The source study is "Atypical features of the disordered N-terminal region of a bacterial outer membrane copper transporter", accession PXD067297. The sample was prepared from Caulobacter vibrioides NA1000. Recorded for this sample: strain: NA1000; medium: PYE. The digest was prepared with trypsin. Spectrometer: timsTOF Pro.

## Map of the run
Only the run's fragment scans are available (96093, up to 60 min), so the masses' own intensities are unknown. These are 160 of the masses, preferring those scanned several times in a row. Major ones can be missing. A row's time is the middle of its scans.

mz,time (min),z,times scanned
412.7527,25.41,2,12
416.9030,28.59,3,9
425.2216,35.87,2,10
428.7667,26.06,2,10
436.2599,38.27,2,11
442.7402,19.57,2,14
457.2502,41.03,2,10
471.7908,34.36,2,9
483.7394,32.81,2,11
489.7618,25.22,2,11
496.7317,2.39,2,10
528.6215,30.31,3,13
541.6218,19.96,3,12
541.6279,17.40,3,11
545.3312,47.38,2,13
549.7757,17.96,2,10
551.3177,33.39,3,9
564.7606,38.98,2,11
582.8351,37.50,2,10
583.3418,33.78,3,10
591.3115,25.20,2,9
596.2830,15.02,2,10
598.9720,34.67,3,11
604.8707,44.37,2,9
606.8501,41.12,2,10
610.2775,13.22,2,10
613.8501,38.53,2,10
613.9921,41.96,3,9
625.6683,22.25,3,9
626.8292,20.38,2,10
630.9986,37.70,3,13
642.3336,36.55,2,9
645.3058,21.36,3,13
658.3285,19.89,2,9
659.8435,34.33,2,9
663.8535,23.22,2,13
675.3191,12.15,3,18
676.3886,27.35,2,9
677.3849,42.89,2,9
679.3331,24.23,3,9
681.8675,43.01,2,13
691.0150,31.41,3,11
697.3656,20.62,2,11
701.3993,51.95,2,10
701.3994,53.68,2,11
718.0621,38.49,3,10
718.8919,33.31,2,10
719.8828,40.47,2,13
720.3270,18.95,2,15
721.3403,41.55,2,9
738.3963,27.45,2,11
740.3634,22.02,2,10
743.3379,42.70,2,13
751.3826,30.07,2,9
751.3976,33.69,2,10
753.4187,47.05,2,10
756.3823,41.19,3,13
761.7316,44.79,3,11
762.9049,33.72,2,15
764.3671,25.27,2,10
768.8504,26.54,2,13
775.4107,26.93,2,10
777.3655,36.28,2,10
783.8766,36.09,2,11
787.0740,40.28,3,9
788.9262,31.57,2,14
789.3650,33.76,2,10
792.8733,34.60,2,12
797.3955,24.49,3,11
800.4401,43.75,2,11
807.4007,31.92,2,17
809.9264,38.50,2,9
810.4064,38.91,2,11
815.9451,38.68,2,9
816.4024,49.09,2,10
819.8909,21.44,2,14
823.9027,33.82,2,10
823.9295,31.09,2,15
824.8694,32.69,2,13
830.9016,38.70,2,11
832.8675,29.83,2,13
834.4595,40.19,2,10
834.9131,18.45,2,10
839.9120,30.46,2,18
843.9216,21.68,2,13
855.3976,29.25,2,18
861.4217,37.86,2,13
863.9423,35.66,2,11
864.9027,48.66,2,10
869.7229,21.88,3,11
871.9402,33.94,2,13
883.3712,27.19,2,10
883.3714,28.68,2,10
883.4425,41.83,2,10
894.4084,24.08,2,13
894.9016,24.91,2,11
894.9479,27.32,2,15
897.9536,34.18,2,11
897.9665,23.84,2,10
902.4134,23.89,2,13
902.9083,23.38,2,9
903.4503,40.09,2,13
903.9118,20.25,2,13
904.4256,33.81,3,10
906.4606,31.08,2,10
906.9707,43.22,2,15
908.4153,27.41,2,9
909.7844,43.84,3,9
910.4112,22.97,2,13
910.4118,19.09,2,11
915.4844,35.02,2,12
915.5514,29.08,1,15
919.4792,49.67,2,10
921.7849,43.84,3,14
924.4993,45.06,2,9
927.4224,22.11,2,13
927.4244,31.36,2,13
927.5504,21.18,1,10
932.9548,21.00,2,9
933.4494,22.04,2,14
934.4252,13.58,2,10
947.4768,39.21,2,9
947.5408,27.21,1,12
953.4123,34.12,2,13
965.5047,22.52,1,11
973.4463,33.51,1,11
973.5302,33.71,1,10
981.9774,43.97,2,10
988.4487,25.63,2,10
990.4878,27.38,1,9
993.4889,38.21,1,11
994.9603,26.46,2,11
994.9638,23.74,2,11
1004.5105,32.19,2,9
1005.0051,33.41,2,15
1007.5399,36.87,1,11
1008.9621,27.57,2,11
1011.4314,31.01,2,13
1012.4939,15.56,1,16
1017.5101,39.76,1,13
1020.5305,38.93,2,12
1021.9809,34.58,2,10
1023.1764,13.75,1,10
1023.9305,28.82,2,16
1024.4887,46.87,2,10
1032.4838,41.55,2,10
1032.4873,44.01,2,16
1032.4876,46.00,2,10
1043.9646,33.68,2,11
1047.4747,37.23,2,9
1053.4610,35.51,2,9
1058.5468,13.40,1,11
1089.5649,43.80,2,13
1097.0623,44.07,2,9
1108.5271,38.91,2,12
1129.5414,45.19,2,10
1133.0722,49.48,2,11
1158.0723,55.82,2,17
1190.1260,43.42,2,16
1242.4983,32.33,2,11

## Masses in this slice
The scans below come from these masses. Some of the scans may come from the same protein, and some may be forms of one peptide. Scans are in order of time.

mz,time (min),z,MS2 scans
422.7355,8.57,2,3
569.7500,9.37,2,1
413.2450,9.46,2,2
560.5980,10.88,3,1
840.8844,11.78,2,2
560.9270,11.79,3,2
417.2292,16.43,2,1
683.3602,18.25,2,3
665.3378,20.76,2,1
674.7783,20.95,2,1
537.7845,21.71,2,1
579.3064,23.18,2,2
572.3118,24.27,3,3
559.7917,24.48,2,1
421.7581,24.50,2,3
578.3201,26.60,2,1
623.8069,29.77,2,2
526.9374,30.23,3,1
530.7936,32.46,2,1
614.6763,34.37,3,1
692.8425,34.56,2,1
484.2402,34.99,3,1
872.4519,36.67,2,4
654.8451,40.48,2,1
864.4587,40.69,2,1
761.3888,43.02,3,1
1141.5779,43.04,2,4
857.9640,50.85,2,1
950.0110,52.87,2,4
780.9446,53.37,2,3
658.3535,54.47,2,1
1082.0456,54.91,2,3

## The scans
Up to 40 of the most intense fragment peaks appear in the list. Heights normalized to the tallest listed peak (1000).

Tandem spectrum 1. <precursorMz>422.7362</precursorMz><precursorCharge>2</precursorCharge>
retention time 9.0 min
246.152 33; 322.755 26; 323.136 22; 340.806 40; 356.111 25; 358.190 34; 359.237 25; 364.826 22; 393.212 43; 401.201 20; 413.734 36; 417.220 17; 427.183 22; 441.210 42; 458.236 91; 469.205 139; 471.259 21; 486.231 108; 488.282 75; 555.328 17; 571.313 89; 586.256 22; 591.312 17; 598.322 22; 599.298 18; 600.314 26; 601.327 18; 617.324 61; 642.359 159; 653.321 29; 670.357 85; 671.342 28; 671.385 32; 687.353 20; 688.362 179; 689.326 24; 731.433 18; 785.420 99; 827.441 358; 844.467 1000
Candidate sequences: {"RAEELAR": "99%"}
Protein: TldD/PmbA family protein (CCNA_02915, A0A0H3CB00)
Identified fragments:
844.467	p
688.362	y6
642.359	a6
469.205	b4-NH3
486.231	b4
458.236	a4
670.357	b6
488.282	y4
617.324	y5
413.734	p-H2O++
246.152	y2
653.321	b6-NH3
671.342	y6-NH3
359.237	y3
471.259	y4-NH3

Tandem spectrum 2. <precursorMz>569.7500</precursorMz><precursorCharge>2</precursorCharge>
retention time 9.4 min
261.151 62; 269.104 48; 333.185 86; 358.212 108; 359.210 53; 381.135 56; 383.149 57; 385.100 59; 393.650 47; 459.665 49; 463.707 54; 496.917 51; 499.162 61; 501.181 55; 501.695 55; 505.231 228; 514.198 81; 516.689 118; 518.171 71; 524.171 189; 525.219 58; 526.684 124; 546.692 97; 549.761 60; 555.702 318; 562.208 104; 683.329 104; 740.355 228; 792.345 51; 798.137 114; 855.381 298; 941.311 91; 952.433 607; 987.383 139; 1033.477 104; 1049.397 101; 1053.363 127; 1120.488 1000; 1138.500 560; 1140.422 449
Candidate sequences: {"EGPN[+0.9840]GGMHPNK": "99%"}
Protein: Peptidyl-prolyl cis-trans isomerase (CCNA_03751, A0A0H3CFU0)
Identified fragments:
952.433	y9
1138.500	p
855.381	y8
740.355	y7
505.231	y10++
358.212	y3
683.329	y6
261.151	y2
383.149	int. GGMH
381.135	b4-H2O

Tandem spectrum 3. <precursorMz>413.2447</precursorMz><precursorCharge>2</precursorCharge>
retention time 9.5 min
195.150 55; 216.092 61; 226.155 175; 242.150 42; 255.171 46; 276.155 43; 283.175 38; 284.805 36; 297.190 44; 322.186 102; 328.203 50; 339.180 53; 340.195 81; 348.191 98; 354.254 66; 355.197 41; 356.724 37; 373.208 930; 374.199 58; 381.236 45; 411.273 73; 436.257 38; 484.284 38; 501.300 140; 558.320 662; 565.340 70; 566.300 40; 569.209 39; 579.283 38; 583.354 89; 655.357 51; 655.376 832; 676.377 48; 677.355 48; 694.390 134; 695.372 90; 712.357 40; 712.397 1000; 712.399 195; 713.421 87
Candidate sequences: {"IGPGKPKE": "99%"}
Protein: Peptidyl-prolyl cis-trans isomerase (CCNA_03751, A0A0H3CFU0)
Identified fragments:
373.208	y3
655.376	y6
558.320	y5
712.399	y7
226.155	int. KP
501.300	y4
694.390	y7-H2O
348.191	y7-NH3++
695.372	y7-NH3
340.195	int. GPGK
411.273	int. GKPK
276.155	y2
242.150	y4-H2O++
355.197	y3-H2O
283.175	int. PGK
436.257	b5-NH3

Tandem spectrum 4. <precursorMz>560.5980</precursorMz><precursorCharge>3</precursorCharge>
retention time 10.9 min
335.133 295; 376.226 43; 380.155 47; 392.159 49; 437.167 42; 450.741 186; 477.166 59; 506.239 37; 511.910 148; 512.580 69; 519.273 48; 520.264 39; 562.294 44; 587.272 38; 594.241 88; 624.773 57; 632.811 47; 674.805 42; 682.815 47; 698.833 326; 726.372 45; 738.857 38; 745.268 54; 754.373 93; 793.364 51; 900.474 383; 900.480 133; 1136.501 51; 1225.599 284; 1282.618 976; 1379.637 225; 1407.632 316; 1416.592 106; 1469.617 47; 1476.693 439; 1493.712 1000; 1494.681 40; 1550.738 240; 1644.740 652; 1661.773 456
Candidate sequences: {"EGPNGGMHPNKADEVK": "90%"}
Protein: Peptidyl-prolyl cis-trans isomerase (CCNA_03751, A0A0H3CFU0)
Identified fragments:
1493.712	y14
1282.618	y12
1476.693	y14-NH3
698.833	y13++
1225.599	y11
1550.738	y15
1379.637	y13-NH3
450.741	y8++
900.480	y8
1416.592	b14-H2O
594.241	int. PNGGMH
519.273	y9++
380.155	b4-H2O
632.811	y12-H2O++
738.857	y14-NH3++

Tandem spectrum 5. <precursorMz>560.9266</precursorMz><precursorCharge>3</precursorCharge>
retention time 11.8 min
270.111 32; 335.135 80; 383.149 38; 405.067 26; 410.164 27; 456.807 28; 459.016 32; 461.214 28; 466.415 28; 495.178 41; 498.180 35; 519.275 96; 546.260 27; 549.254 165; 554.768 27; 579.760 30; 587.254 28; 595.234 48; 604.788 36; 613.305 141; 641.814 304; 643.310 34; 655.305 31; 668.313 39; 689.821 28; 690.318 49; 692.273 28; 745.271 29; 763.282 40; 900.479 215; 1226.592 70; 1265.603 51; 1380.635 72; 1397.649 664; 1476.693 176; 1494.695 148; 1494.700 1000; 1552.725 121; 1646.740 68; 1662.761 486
Relative to scan 4, the neutral mass is about 0.99 Da heavier. The peaks in common include scan 4's y8 and y9++. Shifted by that mass: that scan's y14 to 1494.700.
Candidate sequences: {"EGPN[+0.9840]GGMHPNKADEVK": "85%", "anything else": "15%"}
Protein: Peptidyl-prolyl cis-trans isomerase (CCNA_03751, A0A0H3CFU0)
Identified fragments:
1494.700	y14
1397.649	y13
641.814	y12++
900.479	y8
1476.693	y14-H2O
613.305	y11++
519.275	y9++
1265.603	y12-NH3
690.318	y13-H2O++
595.234	int. PN[+0.9840]GGMH
763.282	b8-H2O
383.149	int. GGMH
604.788	y11-NH3++
270.111	int. GPN[+0.9840]
655.305	int. PNKADE
587.254	b12-H2O++

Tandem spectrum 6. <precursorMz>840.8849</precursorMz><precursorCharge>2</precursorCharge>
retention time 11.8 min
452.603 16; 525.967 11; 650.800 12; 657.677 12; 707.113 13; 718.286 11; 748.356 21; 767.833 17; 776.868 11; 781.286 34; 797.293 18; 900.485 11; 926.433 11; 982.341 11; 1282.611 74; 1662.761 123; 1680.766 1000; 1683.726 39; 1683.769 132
Candidate sequences: {"EGPN[+0.9840]GGMHPNKADEVK": "75%", "anything else": "25%"}
Protein: Peptidyl-prolyl cis-trans isomerase (CCNA_03751, A0A0H3CFU0), if the peptide is right
Identified fragments:
1282.611	y12
781.286	b8
767.833	b15++
900.485	y8
718.286	b14++

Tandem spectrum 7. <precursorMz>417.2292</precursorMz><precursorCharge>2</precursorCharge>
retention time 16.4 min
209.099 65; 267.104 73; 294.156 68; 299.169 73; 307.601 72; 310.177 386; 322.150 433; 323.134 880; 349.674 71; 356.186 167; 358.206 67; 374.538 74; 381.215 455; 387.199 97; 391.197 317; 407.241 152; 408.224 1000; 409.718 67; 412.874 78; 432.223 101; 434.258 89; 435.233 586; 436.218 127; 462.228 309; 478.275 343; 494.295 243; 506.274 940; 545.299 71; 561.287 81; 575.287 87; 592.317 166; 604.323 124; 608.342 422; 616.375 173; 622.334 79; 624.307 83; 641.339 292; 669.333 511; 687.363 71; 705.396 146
Candidate sequences: {"QPNLAYK": "99%"}
Protein: NADH-ubiquinone oxidoreductase subunit (CCNA_03718, A0A0H3CCA7)
Identified fragments:
408.224	p-H2O++
506.274	b5-H2O
323.134	b3-NH3
435.233	b4-H2O
669.333	b6-H2O
381.215	y3
322.150	b3-H2O
608.342	y5
310.177	y2
494.295	y4
705.396	y6
436.218	b4-NH3
299.169	int. NLA

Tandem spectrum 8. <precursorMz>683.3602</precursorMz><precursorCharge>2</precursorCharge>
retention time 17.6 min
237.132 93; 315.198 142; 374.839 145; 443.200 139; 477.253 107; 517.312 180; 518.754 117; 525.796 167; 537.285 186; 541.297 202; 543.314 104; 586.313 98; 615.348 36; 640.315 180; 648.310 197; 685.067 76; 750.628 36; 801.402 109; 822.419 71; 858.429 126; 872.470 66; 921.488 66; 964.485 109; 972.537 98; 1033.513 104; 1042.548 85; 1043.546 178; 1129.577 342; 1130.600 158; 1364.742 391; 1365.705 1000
Candidate sequences: {"HVSAIGADVNSPAK": "99%"}
Protein: NADH-ubiquinone oxidoreductase subunit (CCNA_03718, A0A0H3CCA7)
Identified fragments:
1365.705	p
1129.577	y12
315.198	y3
858.429	y9
801.402	y8
964.485	b10
477.253	y10-H2O++
1033.513	b11-H2O
237.132	b2
1042.548	y11
615.348	y6

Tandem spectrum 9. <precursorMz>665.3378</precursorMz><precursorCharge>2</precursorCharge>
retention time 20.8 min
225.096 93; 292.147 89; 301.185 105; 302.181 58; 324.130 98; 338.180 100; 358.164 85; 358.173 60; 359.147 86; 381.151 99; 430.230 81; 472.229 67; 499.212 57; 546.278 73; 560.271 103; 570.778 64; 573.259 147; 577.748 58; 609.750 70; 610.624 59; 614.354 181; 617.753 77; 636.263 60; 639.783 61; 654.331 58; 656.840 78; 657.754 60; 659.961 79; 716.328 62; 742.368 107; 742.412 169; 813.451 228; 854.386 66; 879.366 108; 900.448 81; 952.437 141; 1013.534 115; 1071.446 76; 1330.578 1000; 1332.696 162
Candidate sequences: {"ASASAEAQALEPGK": "90%"}
Protein: TldD/PmbA family protein (CCNA_02915, A0A0H3CB00)
Identified fragments:
813.451	y8
614.354	y6
742.412	y7
1013.534	y10
301.185	y3
900.448	b10
430.230	y4
716.328	b8
499.212	b6-H2O

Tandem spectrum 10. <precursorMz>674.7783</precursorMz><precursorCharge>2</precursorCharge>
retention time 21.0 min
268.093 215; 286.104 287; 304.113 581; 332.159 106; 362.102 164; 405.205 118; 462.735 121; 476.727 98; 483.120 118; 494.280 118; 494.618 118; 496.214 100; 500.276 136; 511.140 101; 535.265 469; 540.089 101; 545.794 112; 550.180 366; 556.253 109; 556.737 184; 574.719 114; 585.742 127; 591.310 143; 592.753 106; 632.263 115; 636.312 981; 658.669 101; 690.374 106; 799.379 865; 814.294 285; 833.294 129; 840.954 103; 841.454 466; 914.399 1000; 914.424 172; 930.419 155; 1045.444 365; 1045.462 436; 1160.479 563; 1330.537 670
Candidate sequences: {"STDMDYTC[+57.0215]TVR": "99%"}
Protein: TldD/PmbA family protein (CCNA_02915, A0A0H3CB00)
Identified fragments:
914.399	y7
636.312	y5
799.379	y6
304.113	b3
1160.479	y9
535.265	y4
550.180	b5
1045.444	y8
286.104	b3-H2O
814.294	b7
362.102	int. DMD

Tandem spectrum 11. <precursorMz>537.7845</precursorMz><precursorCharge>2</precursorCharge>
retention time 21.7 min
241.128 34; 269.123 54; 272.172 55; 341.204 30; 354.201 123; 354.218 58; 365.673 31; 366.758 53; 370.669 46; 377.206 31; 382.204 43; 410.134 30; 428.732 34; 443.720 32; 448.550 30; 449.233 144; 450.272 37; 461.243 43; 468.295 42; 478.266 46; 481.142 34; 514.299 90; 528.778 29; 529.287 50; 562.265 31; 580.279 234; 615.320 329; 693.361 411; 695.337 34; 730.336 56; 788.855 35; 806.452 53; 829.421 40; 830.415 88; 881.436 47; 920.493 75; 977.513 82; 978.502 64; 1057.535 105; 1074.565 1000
Candidate sequences: {"PGNIIMSGGTK": "99%"}
Protein: TldD/PmbA family protein (CCNA_02915, A0A0H3CB00)
Identified fragments:
1074.565	p
693.361	y7
580.279	y6
449.233	y5
977.513	y10
920.493	y9
269.123	b3
806.452	y8
478.266	b5-NH3
382.204	b4
241.128	a3
562.265	y6-H2O
528.778	p-H2O++

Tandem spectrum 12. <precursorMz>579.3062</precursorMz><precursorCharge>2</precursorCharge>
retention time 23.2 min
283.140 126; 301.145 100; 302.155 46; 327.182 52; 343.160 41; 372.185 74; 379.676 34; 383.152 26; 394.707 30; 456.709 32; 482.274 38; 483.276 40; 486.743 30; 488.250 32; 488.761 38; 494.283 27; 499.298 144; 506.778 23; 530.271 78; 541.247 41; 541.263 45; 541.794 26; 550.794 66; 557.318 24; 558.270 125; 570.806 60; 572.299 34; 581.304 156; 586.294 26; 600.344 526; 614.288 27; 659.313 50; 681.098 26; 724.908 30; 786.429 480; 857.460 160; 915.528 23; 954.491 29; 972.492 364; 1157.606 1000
Candidate sequences: {"GKDAWTPLNR": "99%"}
Protein: Dihydroxy-acid dehydratase (ilvD, B8H367)
Identified fragments:
1157.606	p
600.344	y5
786.429	y6
972.492	y8
857.460	y7
499.298	y4
283.140	b3-H2O
558.270	b5
301.145	b3
530.271	a5
372.185	b4
550.794	y9++
659.313	b6
541.247	b5-NH3
482.274	y4-NH3
486.743	y8++
954.491	y8-H2O
541.794	y9-H2O++

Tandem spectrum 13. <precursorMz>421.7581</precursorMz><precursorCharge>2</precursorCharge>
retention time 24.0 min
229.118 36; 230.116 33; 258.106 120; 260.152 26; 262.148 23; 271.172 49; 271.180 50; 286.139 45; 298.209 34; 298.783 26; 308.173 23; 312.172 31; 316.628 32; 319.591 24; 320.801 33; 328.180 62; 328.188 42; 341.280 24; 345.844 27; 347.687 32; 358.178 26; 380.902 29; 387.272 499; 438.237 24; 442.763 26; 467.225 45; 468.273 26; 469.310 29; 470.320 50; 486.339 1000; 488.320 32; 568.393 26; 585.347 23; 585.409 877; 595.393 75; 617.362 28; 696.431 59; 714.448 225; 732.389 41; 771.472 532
Candidate sequences: {"AGEVVVIR": "99%"}
Protein: Dihydroxy-acid dehydratase (ilvD, B8H367)
Identified fragments:
486.339	y4
585.409	y5
771.472	y7
387.272	y3
714.448	y6
258.106	b3
271.180	y2-NH3
286.139	int. GEV
328.188	int. EVV
229.118	int. EV
230.116	a3
469.310	y4-NH3
438.237	b5-H2O

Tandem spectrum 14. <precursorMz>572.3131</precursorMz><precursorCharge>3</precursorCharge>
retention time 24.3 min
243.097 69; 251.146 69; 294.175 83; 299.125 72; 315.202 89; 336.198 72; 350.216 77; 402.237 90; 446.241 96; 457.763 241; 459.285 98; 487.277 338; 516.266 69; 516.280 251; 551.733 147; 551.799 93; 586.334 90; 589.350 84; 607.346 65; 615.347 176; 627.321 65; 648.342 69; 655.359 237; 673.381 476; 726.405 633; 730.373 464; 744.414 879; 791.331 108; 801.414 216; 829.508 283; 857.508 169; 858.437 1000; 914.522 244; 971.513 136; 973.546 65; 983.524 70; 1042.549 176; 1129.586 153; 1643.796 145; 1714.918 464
Compared with scan 8, this peptide measures about 349.21 Da heavier. The peaks in common include that scan's y3, y6, y8, y9, y11 and y12. Moved by the same mass: that scan's b2 to 586.334 (b5 here).
Candidate sequences: {"HLVHVSAIGADVNSPAK": "99%"}
Protein: NADH-ubiquinone oxidoreductase subunit (CCNA_03718, A0A0H3CCA7)
Identified fragments:
858.437	y9
744.414	b7
726.405	b7-H2O
673.381	b6
730.373	y7
1714.918	p
487.277	b4
829.508	a8
516.280	y5
914.522	b9
457.763	b9++
655.359	b6-H2O
801.414	y8
615.347	y6
1042.549	y11
857.508	b8
1129.586	y12
971.513	y10
459.285	a4
586.334	b5
402.237	y4
315.202	y3
350.216	b3
251.146	b2
648.342	b13-H2O++

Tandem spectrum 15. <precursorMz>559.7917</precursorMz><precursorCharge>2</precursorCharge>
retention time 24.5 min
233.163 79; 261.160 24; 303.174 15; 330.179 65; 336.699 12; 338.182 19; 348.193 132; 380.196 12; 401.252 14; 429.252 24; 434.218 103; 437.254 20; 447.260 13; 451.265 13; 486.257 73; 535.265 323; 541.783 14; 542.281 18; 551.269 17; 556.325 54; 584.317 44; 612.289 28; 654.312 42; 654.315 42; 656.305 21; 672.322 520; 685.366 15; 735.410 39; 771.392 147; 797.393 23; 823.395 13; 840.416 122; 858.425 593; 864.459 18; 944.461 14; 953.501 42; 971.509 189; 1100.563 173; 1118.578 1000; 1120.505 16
Candidate sequences: {"FLSVHTMGAR": "99%"}
Protein: NADH-ubiquinone oxidoreductase subunit (CCNA_03718, A0A0H3CCA7)
Identified fragments:
1118.578	p
858.425	y8
672.322	y6
535.265	y5
971.509	y9
771.392	y7
348.193	b3
840.416	y8-H2O
434.218	y4
233.163	a2
486.257	y9++
330.179	b3-H2O
556.325	a5
584.317	b5
654.315	y6-H2O
953.501	y9-H2O
261.160	b2
429.252	b4-H2O
437.254	int. LSVH
338.182	int. VHT
303.174	y3
685.366	b6
944.461	b9
447.260	b4

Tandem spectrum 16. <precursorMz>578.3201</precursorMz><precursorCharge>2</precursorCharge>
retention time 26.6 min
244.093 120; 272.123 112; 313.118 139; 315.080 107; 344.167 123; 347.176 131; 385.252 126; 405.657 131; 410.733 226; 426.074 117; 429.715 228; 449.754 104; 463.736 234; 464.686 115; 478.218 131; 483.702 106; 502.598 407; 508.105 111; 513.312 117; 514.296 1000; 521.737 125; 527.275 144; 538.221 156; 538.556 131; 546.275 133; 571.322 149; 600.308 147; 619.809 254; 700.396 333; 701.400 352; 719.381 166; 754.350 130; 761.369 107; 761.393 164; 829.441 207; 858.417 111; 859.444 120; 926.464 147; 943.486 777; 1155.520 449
Candidate sequences: {"LVNESVPLER": "90%"}
Protein: Trans-feruloyl-CoA hydratase (CCNA_02484, A0A0H3C972)
Identified fragments:
514.296	y4
943.486	y8
700.396	y6
463.736	y8-NH3++
829.441	y7
926.464	y8-NH3

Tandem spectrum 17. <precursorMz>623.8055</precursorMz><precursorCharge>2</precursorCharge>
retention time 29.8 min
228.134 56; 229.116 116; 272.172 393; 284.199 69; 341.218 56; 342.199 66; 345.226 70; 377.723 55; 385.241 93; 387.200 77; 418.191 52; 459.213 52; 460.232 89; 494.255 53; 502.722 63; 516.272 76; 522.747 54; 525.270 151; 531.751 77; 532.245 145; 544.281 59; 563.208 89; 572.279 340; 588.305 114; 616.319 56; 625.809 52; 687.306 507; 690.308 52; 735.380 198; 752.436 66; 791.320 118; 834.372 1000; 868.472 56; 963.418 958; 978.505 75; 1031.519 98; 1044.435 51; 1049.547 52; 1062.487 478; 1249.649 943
Candidate sequences: {"IDALGGADFPDR": "90%"}
Protein: AbrB family transcriptional regulator (B7Z12_09840, A0A258D761)
Identified fragments:
834.372	y8
229.116	b2
387.200	y3

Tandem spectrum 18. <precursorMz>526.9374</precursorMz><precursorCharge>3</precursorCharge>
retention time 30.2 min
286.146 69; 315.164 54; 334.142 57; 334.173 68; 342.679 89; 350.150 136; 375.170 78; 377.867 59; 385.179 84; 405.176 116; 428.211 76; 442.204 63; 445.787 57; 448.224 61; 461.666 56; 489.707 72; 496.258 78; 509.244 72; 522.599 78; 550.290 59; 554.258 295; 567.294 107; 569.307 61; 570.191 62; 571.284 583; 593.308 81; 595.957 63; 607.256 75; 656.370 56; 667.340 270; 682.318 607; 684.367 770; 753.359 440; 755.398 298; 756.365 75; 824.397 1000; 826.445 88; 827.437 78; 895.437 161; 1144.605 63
Candidate sequences: {"KAQENLAAADAFMAK": "99%"}
Protein: Peptidyl-prolyl cis-trans isomerase (CCNA_03751, A0A0H3CFU0)
Identified fragments:
824.397	y8
684.367	b6
682.318	y6
571.284	b5
753.359	y7
755.398	b7
554.258	b5-NH3
667.340	b6-NH3
895.437	y9
350.150	int. AFM
405.176	int. ADAF
567.294	y5
826.445	b8
496.258	y4
428.211	int. ENLA
286.146	b5++
334.173	b6-NH3++
448.224	y9++
334.142	int. DAF
656.370	a6

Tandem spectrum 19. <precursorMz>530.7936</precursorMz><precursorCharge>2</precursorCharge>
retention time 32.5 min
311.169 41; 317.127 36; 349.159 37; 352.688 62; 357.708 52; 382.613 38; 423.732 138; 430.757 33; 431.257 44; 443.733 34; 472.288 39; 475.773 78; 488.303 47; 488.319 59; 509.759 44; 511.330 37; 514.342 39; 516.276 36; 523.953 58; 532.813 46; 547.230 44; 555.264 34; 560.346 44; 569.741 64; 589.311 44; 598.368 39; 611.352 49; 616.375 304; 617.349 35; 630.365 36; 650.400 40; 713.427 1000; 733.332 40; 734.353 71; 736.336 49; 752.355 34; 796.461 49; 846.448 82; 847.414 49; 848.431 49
Candidate sequences: {"EAFPGATIVR": "75%", "anything else": "25%"}
Protein: NADH-ubiquinone oxidoreductase subunit (CCNA_03718, A0A0H3CCA7), if the peptide is right
Identified fragments:
713.427	y7
616.375	y6
488.319	y4
598.368	y6-H2O
555.264	b6-H2O
430.757	y8++

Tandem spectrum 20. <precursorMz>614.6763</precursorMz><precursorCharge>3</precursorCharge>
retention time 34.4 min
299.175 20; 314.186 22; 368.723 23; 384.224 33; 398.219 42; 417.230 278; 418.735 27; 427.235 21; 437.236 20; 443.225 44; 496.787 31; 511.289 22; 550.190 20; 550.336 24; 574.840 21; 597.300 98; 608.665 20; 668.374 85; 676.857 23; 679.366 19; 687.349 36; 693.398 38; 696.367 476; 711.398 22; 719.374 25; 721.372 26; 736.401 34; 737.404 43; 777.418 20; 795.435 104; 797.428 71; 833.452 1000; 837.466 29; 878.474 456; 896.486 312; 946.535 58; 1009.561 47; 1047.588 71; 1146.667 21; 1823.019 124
Candidate sequences: {"NAKEPGVVTLPQGLQYK": "99%"}
Protein: Peptidyl-prolyl cis-trans isomerase (CCNA_03751, A0A0H3CFU0)
Identified fragments:
833.452	y7
696.367	b7
878.474	b9-H2O
896.486	b9
417.230	y7++
795.435	b8
597.300	b6
668.374	a7
1047.588	y9
946.535	y8
1009.561	b10
443.225	b4
398.219	b8++
687.349	int. PQGLQY
736.401	y6
719.374	y6-NH3
314.186	b3
1146.667	y10
777.418	b8-H2O
608.665	p-H2O+++

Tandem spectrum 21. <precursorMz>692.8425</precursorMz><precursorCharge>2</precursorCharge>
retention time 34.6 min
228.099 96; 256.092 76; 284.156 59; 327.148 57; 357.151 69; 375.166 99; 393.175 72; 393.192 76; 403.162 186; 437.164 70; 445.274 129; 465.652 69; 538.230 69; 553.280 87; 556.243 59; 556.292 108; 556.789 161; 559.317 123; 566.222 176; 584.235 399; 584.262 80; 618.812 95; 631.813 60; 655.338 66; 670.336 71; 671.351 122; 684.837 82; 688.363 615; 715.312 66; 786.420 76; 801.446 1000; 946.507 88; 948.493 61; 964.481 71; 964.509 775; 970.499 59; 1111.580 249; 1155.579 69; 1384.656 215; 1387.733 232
Candidate sequences: {"DGTFYIENGQLK": "99%"}
Protein: TldD/PmbA family protein (CCNA_02915, A0A0H3CB00)
Identified fragments:
801.446	y7
964.509	y8
688.363	y6
584.235	b5
1111.580	y9
403.162	b4-H2O
566.222	b5-H2O
445.274	y4
559.317	y5
556.292	y9++
946.507	y8-H2O
256.092	b3-H2O
556.243	a5

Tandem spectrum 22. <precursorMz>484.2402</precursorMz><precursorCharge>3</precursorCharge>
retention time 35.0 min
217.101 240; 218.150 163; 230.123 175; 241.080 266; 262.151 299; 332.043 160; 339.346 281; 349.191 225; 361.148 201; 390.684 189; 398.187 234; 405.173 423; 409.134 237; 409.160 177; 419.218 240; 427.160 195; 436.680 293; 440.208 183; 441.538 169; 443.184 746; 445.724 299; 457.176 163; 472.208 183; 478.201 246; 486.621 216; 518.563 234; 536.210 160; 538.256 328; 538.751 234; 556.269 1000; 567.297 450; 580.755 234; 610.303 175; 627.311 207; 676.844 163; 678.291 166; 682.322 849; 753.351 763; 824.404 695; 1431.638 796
Relative to scan 18, the neutral mass is about 128.09 Da lighter. The peaks in common include scan 18's y5, y6, y7 and y8. Shifted by that mass: that scan's b5 to 443.184 (b4 here), b6 to 556.269 (b5 here), b7 to 627.311 (b6 here).
Candidate sequences: {"AQENLAAADAFMAK": "99%"}
Protein: Peptidyl-prolyl cis-trans isomerase (CCNA_03751, A0A0H3CFU0)
Identified fragments:
556.269	b5
682.322	y6
753.351	y7
443.184	b4
824.404	y8
567.297	y5
405.173	int. ADAF
538.256	b5-H2O
349.191	y3
627.311	b6
218.150	y2

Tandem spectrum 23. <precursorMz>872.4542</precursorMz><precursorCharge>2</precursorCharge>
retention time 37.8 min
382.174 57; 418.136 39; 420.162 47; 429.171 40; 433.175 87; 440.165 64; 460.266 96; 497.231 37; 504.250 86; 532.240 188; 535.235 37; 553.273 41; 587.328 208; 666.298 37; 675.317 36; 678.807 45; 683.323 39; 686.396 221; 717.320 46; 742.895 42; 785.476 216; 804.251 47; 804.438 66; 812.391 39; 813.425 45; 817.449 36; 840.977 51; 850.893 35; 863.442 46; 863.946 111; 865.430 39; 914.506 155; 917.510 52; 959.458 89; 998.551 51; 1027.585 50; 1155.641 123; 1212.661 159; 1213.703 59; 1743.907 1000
Candidate sequences: {"M[+15.9949]LGDVGQIEVVQANVR": "99%"}
Protein: NADH-ubiquinone oxidoreductase subunit (CCNA_03718, A0A0H3CCA7)
Identified fragments:
1743.907	p
686.396	y6
785.476	y7
587.328	y5
532.240	b5
1212.661	y11
914.506	y8
1155.641	y10
863.946	p-NH3++
959.458	b9
433.175	b4
504.250	a5
1027.585	y9
717.320	b7
863.442	p-H2O++
812.391	b8-H2O

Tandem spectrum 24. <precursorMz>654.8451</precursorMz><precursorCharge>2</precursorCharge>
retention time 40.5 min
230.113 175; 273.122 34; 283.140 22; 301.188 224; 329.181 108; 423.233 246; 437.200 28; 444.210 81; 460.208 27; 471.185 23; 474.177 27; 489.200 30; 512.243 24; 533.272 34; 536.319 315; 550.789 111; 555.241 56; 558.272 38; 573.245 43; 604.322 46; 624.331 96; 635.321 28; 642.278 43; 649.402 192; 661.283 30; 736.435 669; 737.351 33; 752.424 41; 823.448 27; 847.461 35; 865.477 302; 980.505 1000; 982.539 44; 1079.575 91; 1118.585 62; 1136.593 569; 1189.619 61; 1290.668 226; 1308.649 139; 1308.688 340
Candidate sequences: {"TAGVDESILTFR": "99%"}
Protein: Dihydroxy-acid dehydratase (ilvD, B8H367)
Identified fragments:
980.505	y8
736.435	y6
1136.593	y10
536.319	y4
865.477	y7
423.233	y3
301.188	a4
649.402	y5
230.113	b3
329.181	b4
1079.575	y9
444.210	b5
1118.585	y10-H2O
1189.619	y11-H2O
555.241	b6-H2O
604.322	y11++
573.245	b6
642.278	b7-H2O
847.461	y7-H2O

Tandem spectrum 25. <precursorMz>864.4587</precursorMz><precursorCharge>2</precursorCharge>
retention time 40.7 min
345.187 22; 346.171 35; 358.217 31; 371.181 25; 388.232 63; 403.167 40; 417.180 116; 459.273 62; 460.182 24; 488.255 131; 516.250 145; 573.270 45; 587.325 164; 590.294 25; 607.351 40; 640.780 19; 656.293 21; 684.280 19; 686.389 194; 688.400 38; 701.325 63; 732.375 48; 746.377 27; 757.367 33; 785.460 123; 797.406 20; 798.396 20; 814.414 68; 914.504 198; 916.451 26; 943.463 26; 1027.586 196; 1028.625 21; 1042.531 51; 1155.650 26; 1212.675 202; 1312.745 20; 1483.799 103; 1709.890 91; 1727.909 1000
Compared with scan 23, the neutral mass is about 15.99 Da lighter. Shared peaks include that scan's y5, y6, y7, y8, y9, y10 and y11. Shifted by that mass: that scan's b4 to 417.180, b5 to 516.250, b7 to 701.325, b9 to 943.463.
Candidate sequences: {"MLGDVGQIEVVQANVR": "99%"}
Protein: NADH-ubiquinone oxidoreductase subunit (CCNA_03718, A0A0H3CCA7)
Identified fragments:
1727.909	p
1212.675	y11
914.504	y8
1027.586	y9
686.389	y6
587.325	y5
516.250	b5
488.255	a5
785.460	y7
417.180	b4
1483.799	y14
814.414	b8
701.325	b7
388.232	y3
459.273	y4
1042.531	b10
573.270	b6
943.463	b9
1155.650	y10

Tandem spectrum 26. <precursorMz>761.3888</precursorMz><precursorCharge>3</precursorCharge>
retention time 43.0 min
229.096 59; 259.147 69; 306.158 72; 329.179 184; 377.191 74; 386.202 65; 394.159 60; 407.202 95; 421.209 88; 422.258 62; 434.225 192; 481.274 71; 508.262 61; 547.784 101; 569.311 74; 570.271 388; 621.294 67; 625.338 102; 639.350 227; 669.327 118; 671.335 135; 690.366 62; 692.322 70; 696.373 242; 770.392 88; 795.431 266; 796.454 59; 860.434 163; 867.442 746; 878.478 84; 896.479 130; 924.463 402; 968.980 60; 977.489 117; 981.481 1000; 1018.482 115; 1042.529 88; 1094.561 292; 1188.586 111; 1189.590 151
Candidate sequences: {"AVASPAAAGVTYELGGPTVYTMR": "99%"}
Protein: NADH-ubiquinone oxidoreductase subunit (CCNA_03718, A0A0H3CCA7)
Identified fragments:
981.481	y9
867.442	y7
924.463	y8
570.271	y4
1094.561	y10
795.431	b10
696.373	b9
639.350	b8
434.225	y7++
329.179	b4
1189.590	b13 isotope
896.479	b11
669.327	y5
977.489	y19++
1188.586	b13
547.784	y10++
407.202	y3
421.209	int. GVTY
770.392	y6
878.478	b11-H2O
377.191	y6-NH3++
306.158	y2
394.159	int. TYE
968.980	y19-NH3++

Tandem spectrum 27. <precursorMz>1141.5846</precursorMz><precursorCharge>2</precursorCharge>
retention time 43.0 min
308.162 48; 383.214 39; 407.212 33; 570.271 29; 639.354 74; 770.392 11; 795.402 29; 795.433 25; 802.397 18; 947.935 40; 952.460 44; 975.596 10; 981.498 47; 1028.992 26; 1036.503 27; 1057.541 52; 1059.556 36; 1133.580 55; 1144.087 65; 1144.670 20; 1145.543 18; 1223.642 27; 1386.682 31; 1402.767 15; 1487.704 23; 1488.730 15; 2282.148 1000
The same neutral mass as scan 26, at another charge and at about the same time. The peaks in common include that scan's b8, b10, y3, y4, y6 and y9.
Candidate sequences: {"AVASPAAAGVTYELGGPTVYTMR": "90%"}
Protein: NADH-ubiquinone oxidoreductase subunit (CCNA_03718, A0A0H3CCA7)
Identified fragments:
639.354	b8
981.498	y9
1059.556	b12
407.212	y3
1386.682	y12
570.271	y4
795.433	b10
1487.704	y13
770.392	y6

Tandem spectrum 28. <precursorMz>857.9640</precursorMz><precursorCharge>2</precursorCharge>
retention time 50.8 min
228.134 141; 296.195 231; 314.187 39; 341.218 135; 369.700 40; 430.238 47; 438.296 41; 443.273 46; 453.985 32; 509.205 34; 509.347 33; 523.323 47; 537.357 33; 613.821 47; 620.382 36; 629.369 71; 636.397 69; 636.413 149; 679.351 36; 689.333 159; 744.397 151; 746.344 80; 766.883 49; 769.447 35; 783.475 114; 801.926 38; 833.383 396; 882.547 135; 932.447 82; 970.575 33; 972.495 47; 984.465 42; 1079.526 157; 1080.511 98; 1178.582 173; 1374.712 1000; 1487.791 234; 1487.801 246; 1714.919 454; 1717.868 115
Candidate sequences: {"LNIPVVFVSGGPMEAGK": "99%"}
Protein: Dihydroxy-acid dehydratase (ilvD, B8H367)
Identified fragments:
1374.712	y14
1714.919	p
833.383	y9
1487.791	y15
296.195	int. PVV
1178.582	y12
689.333	y7
1079.526	y11
744.397	y15++
636.413	b6
228.134	b2
341.218	b3
882.547	b8
783.475	b7
932.447	y10
746.344	y8
629.369	int. PVVFVS
679.351	y14-NH3++

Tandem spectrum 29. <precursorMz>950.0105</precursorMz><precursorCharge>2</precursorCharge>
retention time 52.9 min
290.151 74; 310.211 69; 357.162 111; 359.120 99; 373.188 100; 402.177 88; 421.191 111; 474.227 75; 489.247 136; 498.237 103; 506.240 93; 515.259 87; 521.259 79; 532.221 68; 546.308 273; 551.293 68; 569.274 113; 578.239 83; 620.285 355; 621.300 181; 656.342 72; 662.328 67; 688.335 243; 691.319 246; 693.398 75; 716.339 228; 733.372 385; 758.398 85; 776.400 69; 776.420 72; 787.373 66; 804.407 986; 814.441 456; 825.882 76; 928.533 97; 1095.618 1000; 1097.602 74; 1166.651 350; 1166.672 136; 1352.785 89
Candidate sequences: {"FAQMAALAPALPLVGGDTR": "60%", "anything else": "40%"}
Protein: NADH-ubiquinone oxidoreductase subunit (CCNA_03718, A0A0H3CCA7), if the peptide is right
Identified fragments:
1095.618	y11
804.407	b8
814.441	y8
733.372	b7
620.285	b6
1166.651	y12
716.339	b7-NH3
402.177	int. AQMA
310.211	int. PLV
532.221	b5-NH3
787.373	b8-NH3

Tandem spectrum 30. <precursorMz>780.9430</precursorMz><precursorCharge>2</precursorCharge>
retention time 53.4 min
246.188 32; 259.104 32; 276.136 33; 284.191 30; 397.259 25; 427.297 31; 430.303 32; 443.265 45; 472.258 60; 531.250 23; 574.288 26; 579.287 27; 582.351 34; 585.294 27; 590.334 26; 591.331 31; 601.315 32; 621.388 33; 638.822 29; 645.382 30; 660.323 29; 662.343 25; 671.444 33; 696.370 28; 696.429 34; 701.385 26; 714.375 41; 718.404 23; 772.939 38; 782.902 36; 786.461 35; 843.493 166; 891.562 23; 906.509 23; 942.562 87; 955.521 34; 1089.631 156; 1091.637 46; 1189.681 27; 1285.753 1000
Candidate sequences: {"FQPVFVGDVAAVIAK": "99%"}
Protein: NADH-ubiquinone oxidoreductase subunit (CCNA_03718, A0A0H3CCA7)
Identified fragments:
1285.753	y13
843.493	y9
1089.631	y11
942.562	y10
472.258	b4
443.265	int. PVFV
276.136	b2
671.444	y7
430.303	y4
259.104	b2-NH3
601.315	b5-H2O

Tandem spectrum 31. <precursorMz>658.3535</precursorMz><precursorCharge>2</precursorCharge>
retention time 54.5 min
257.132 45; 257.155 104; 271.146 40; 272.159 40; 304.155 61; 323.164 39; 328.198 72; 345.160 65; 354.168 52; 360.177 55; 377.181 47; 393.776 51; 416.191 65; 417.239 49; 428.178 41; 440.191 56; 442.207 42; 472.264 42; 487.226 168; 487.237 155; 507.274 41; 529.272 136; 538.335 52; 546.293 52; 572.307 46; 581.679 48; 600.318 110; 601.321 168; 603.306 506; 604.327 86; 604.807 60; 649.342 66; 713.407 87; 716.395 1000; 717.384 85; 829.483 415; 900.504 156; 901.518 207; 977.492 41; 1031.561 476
Candidate sequences: {"AGGVMAILGELER": "99%"}
Protein: Dihydroxy-acid dehydratase (ilvD, B8H367)
Identified fragments:
716.395	y6
603.306	y5
1031.561	y9
829.483	y7
900.504	y8
487.237	b6
529.272	y4-NH3
600.318	b7
713.407	b8
649.342	p-H2O++
345.160	int. GGVM
416.191	b5
546.293	y4
417.239	y3
507.274	y9-H2O++

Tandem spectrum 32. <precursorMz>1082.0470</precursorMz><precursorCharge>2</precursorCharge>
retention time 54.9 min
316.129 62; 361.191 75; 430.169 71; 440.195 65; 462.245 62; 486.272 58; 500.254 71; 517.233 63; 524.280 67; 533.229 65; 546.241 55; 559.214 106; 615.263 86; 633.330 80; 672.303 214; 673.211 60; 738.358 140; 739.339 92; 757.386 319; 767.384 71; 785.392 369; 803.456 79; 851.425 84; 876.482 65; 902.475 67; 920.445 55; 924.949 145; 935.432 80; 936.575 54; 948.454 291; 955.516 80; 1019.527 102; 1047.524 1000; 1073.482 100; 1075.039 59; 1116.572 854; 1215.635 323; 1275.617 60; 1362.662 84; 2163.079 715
Candidate sequences: {"AGDEWILYVPPALGYGAQDK": "90%"}
Protein: Peptidyl-prolyl cis-trans isomerase (CCNA_03751, A0A0H3CFU0)
Identified fragments:
1047.524	b9
1116.572	y11
2163.079	p
785.392	b7
1215.635	y12
948.454	b8
672.303	b6
738.358	y7
559.214	b5
1019.527	y10
851.425	y8
500.254	y5-H2O
767.384	b7-H2O
316.129	int. EW

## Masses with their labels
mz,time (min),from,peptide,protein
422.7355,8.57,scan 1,RAEELAR,TldD/PmbA family protein (A0A0H3CB00)
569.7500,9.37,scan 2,EGPN[+0.9840]GGMHPNK,Peptidyl-prolyl cis-trans isomerase (A0A0H3CFU0)
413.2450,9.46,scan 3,IGPGKPKE,Peptidyl-prolyl cis-trans isomerase (A0A0H3CFU0)
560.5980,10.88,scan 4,EGPNGGMHPNKADEVK,Peptidyl-prolyl cis-trans isomerase (A0A0H3CFU0)
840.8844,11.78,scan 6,EGPN[+0.9840]GGMHPNKADEVK (uncertain),"Peptidyl-prolyl cis-trans isomerase (A0A0H3CFU0), if the peptide is right"
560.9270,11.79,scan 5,EGPN[+0.9840]GGMHPNKADEVK,Peptidyl-prolyl cis-trans isomerase (A0A0H3CFU0)
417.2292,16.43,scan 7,QPNLAYK,NADH-ubiquinone oxidoreductase subunit (A0A0H3CCA7)
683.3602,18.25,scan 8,HVSAIGADVNSPAK,NADH-ubiquinone oxidoreductase subunit (A0A0H3CCA7)
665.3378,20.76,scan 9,ASASAEAQALEPGK,TldD/PmbA family protein (A0A0H3CB00)
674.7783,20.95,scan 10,STDMDYTC[+57.0215]TVR,TldD/PmbA family protein (A0A0H3CB00)
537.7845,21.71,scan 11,PGNIIMSGGTK,TldD/PmbA family protein (A0A0H3CB00)
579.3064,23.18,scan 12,GKDAWTPLNR,ilvD
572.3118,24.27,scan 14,HLVHVSAIGADVNSPAK,NADH-ubiquinone oxidoreductase subunit (A0A0H3CCA7)
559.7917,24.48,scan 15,FLSVHTMGAR,NADH-ubiquinone oxidoreductase subunit (A0A0H3CCA7)
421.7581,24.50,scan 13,AGEVVVIR,ilvD
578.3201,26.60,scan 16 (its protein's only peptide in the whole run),LVNESVPLER,Trans-feruloyl-CoA hydratase (A0A0H3C972) (rests on one peptide)
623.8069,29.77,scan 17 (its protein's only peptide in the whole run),IDALGGADFPDR,AbrB family transcriptional regulator (A0A258D761) (rests on one peptide)
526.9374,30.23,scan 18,KAQENLAAADAFMAK,Peptidyl-prolyl cis-trans isomerase (A0A0H3CFU0)
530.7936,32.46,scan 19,EAFPGATIVR (uncertain),"NADH-ubiquinone oxidoreductase subunit (A0A0H3CCA7), if the peptide is right"
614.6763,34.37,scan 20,NAKEPGVVTLPQGLQYK,Peptidyl-prolyl cis-trans isomerase (A0A0H3CFU0)
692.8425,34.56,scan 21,DGTFYIENGQLK,TldD/PmbA family protein (A0A0H3CB00)
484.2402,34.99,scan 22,AQENLAAADAFMAK,Peptidyl-prolyl cis-trans isomerase (A0A0H3CFU0)
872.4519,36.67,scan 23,M[+15.9949]LGDVGQIEVVQANVR,NADH-ubiquinone oxidoreductase subunit (A0A0H3CCA7)
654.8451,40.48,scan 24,TAGVDESILTFR,ilvD
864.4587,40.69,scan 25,MLGDVGQIEVVQANVR,NADH-ubiquinone oxidoreductase subunit (A0A0H3CCA7)
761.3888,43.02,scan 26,AVASPAAAGVTYELGGPTVYTMR,NADH-ubiquinone oxidoreductase subunit (A0A0H3CCA7)
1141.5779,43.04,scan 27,AVASPAAAGVTYELGGPTVYTMR,NADH-ubiquinone oxidoreductase subunit (A0A0H3CCA7)
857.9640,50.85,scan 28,LNIPVVFVSGGPMEAGK,ilvD
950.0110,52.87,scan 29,FAQMAALAPALPLVGGDTR (uncertain),"NADH-ubiquinone oxidoreductase subunit (A0A0H3CCA7), if the peptide is right"
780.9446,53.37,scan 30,FQPVFVGDVAAVIAK,NADH-ubiquinone oxidoreductase subunit (A0A0H3CCA7)
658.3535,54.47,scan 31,AGGVMAILGELER,ilvD
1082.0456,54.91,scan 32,AGDEWILYVPPALGYGAQDK,Peptidyl-prolyl cis-trans isomerase (A0A0H3CFU0)

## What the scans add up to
- Scans 1, 9, 10, 11 and 21: 5 peptides of TldD/PmbA family protein (CCNA_02915, A0A0H3CB00). These scans cover residues 84-90, 168-178, 211-224, 330-340 and 377-388 of its 441 residues.
- Scans 2, 3, 4, 5, 18, 20, 22 and 32: 7 peptides of Peptidyl-prolyl cis-trans isomerase (CCNA_03751, A0A0H3CFU0). These scans cover residues 30-61, 65-80, 123-142 and 163-170 of its 170 residues. Scan 6 may belong here too.
- Scans 7, 8, 14, 15, 23, 25, 26, 27 and 30: 7 peptides of NADH-ubiquinone oxidoreductase subunit (CCNA_03718, A0A0H3CCA7). These scans cover residues 35-41, 44-59, 89-98, 111-127 and 184-221 of its 319 residues. Scans 19 and 29 may belong here too.
- Scans 12, 13, 24, 28 and 31: 5 peptides of Dihydroxy-acid dehydratase (ilvD, B8H367). These scans cover residues 136-152, 329-341, 438-449, 472-479 and 576-585 of its 617 residues.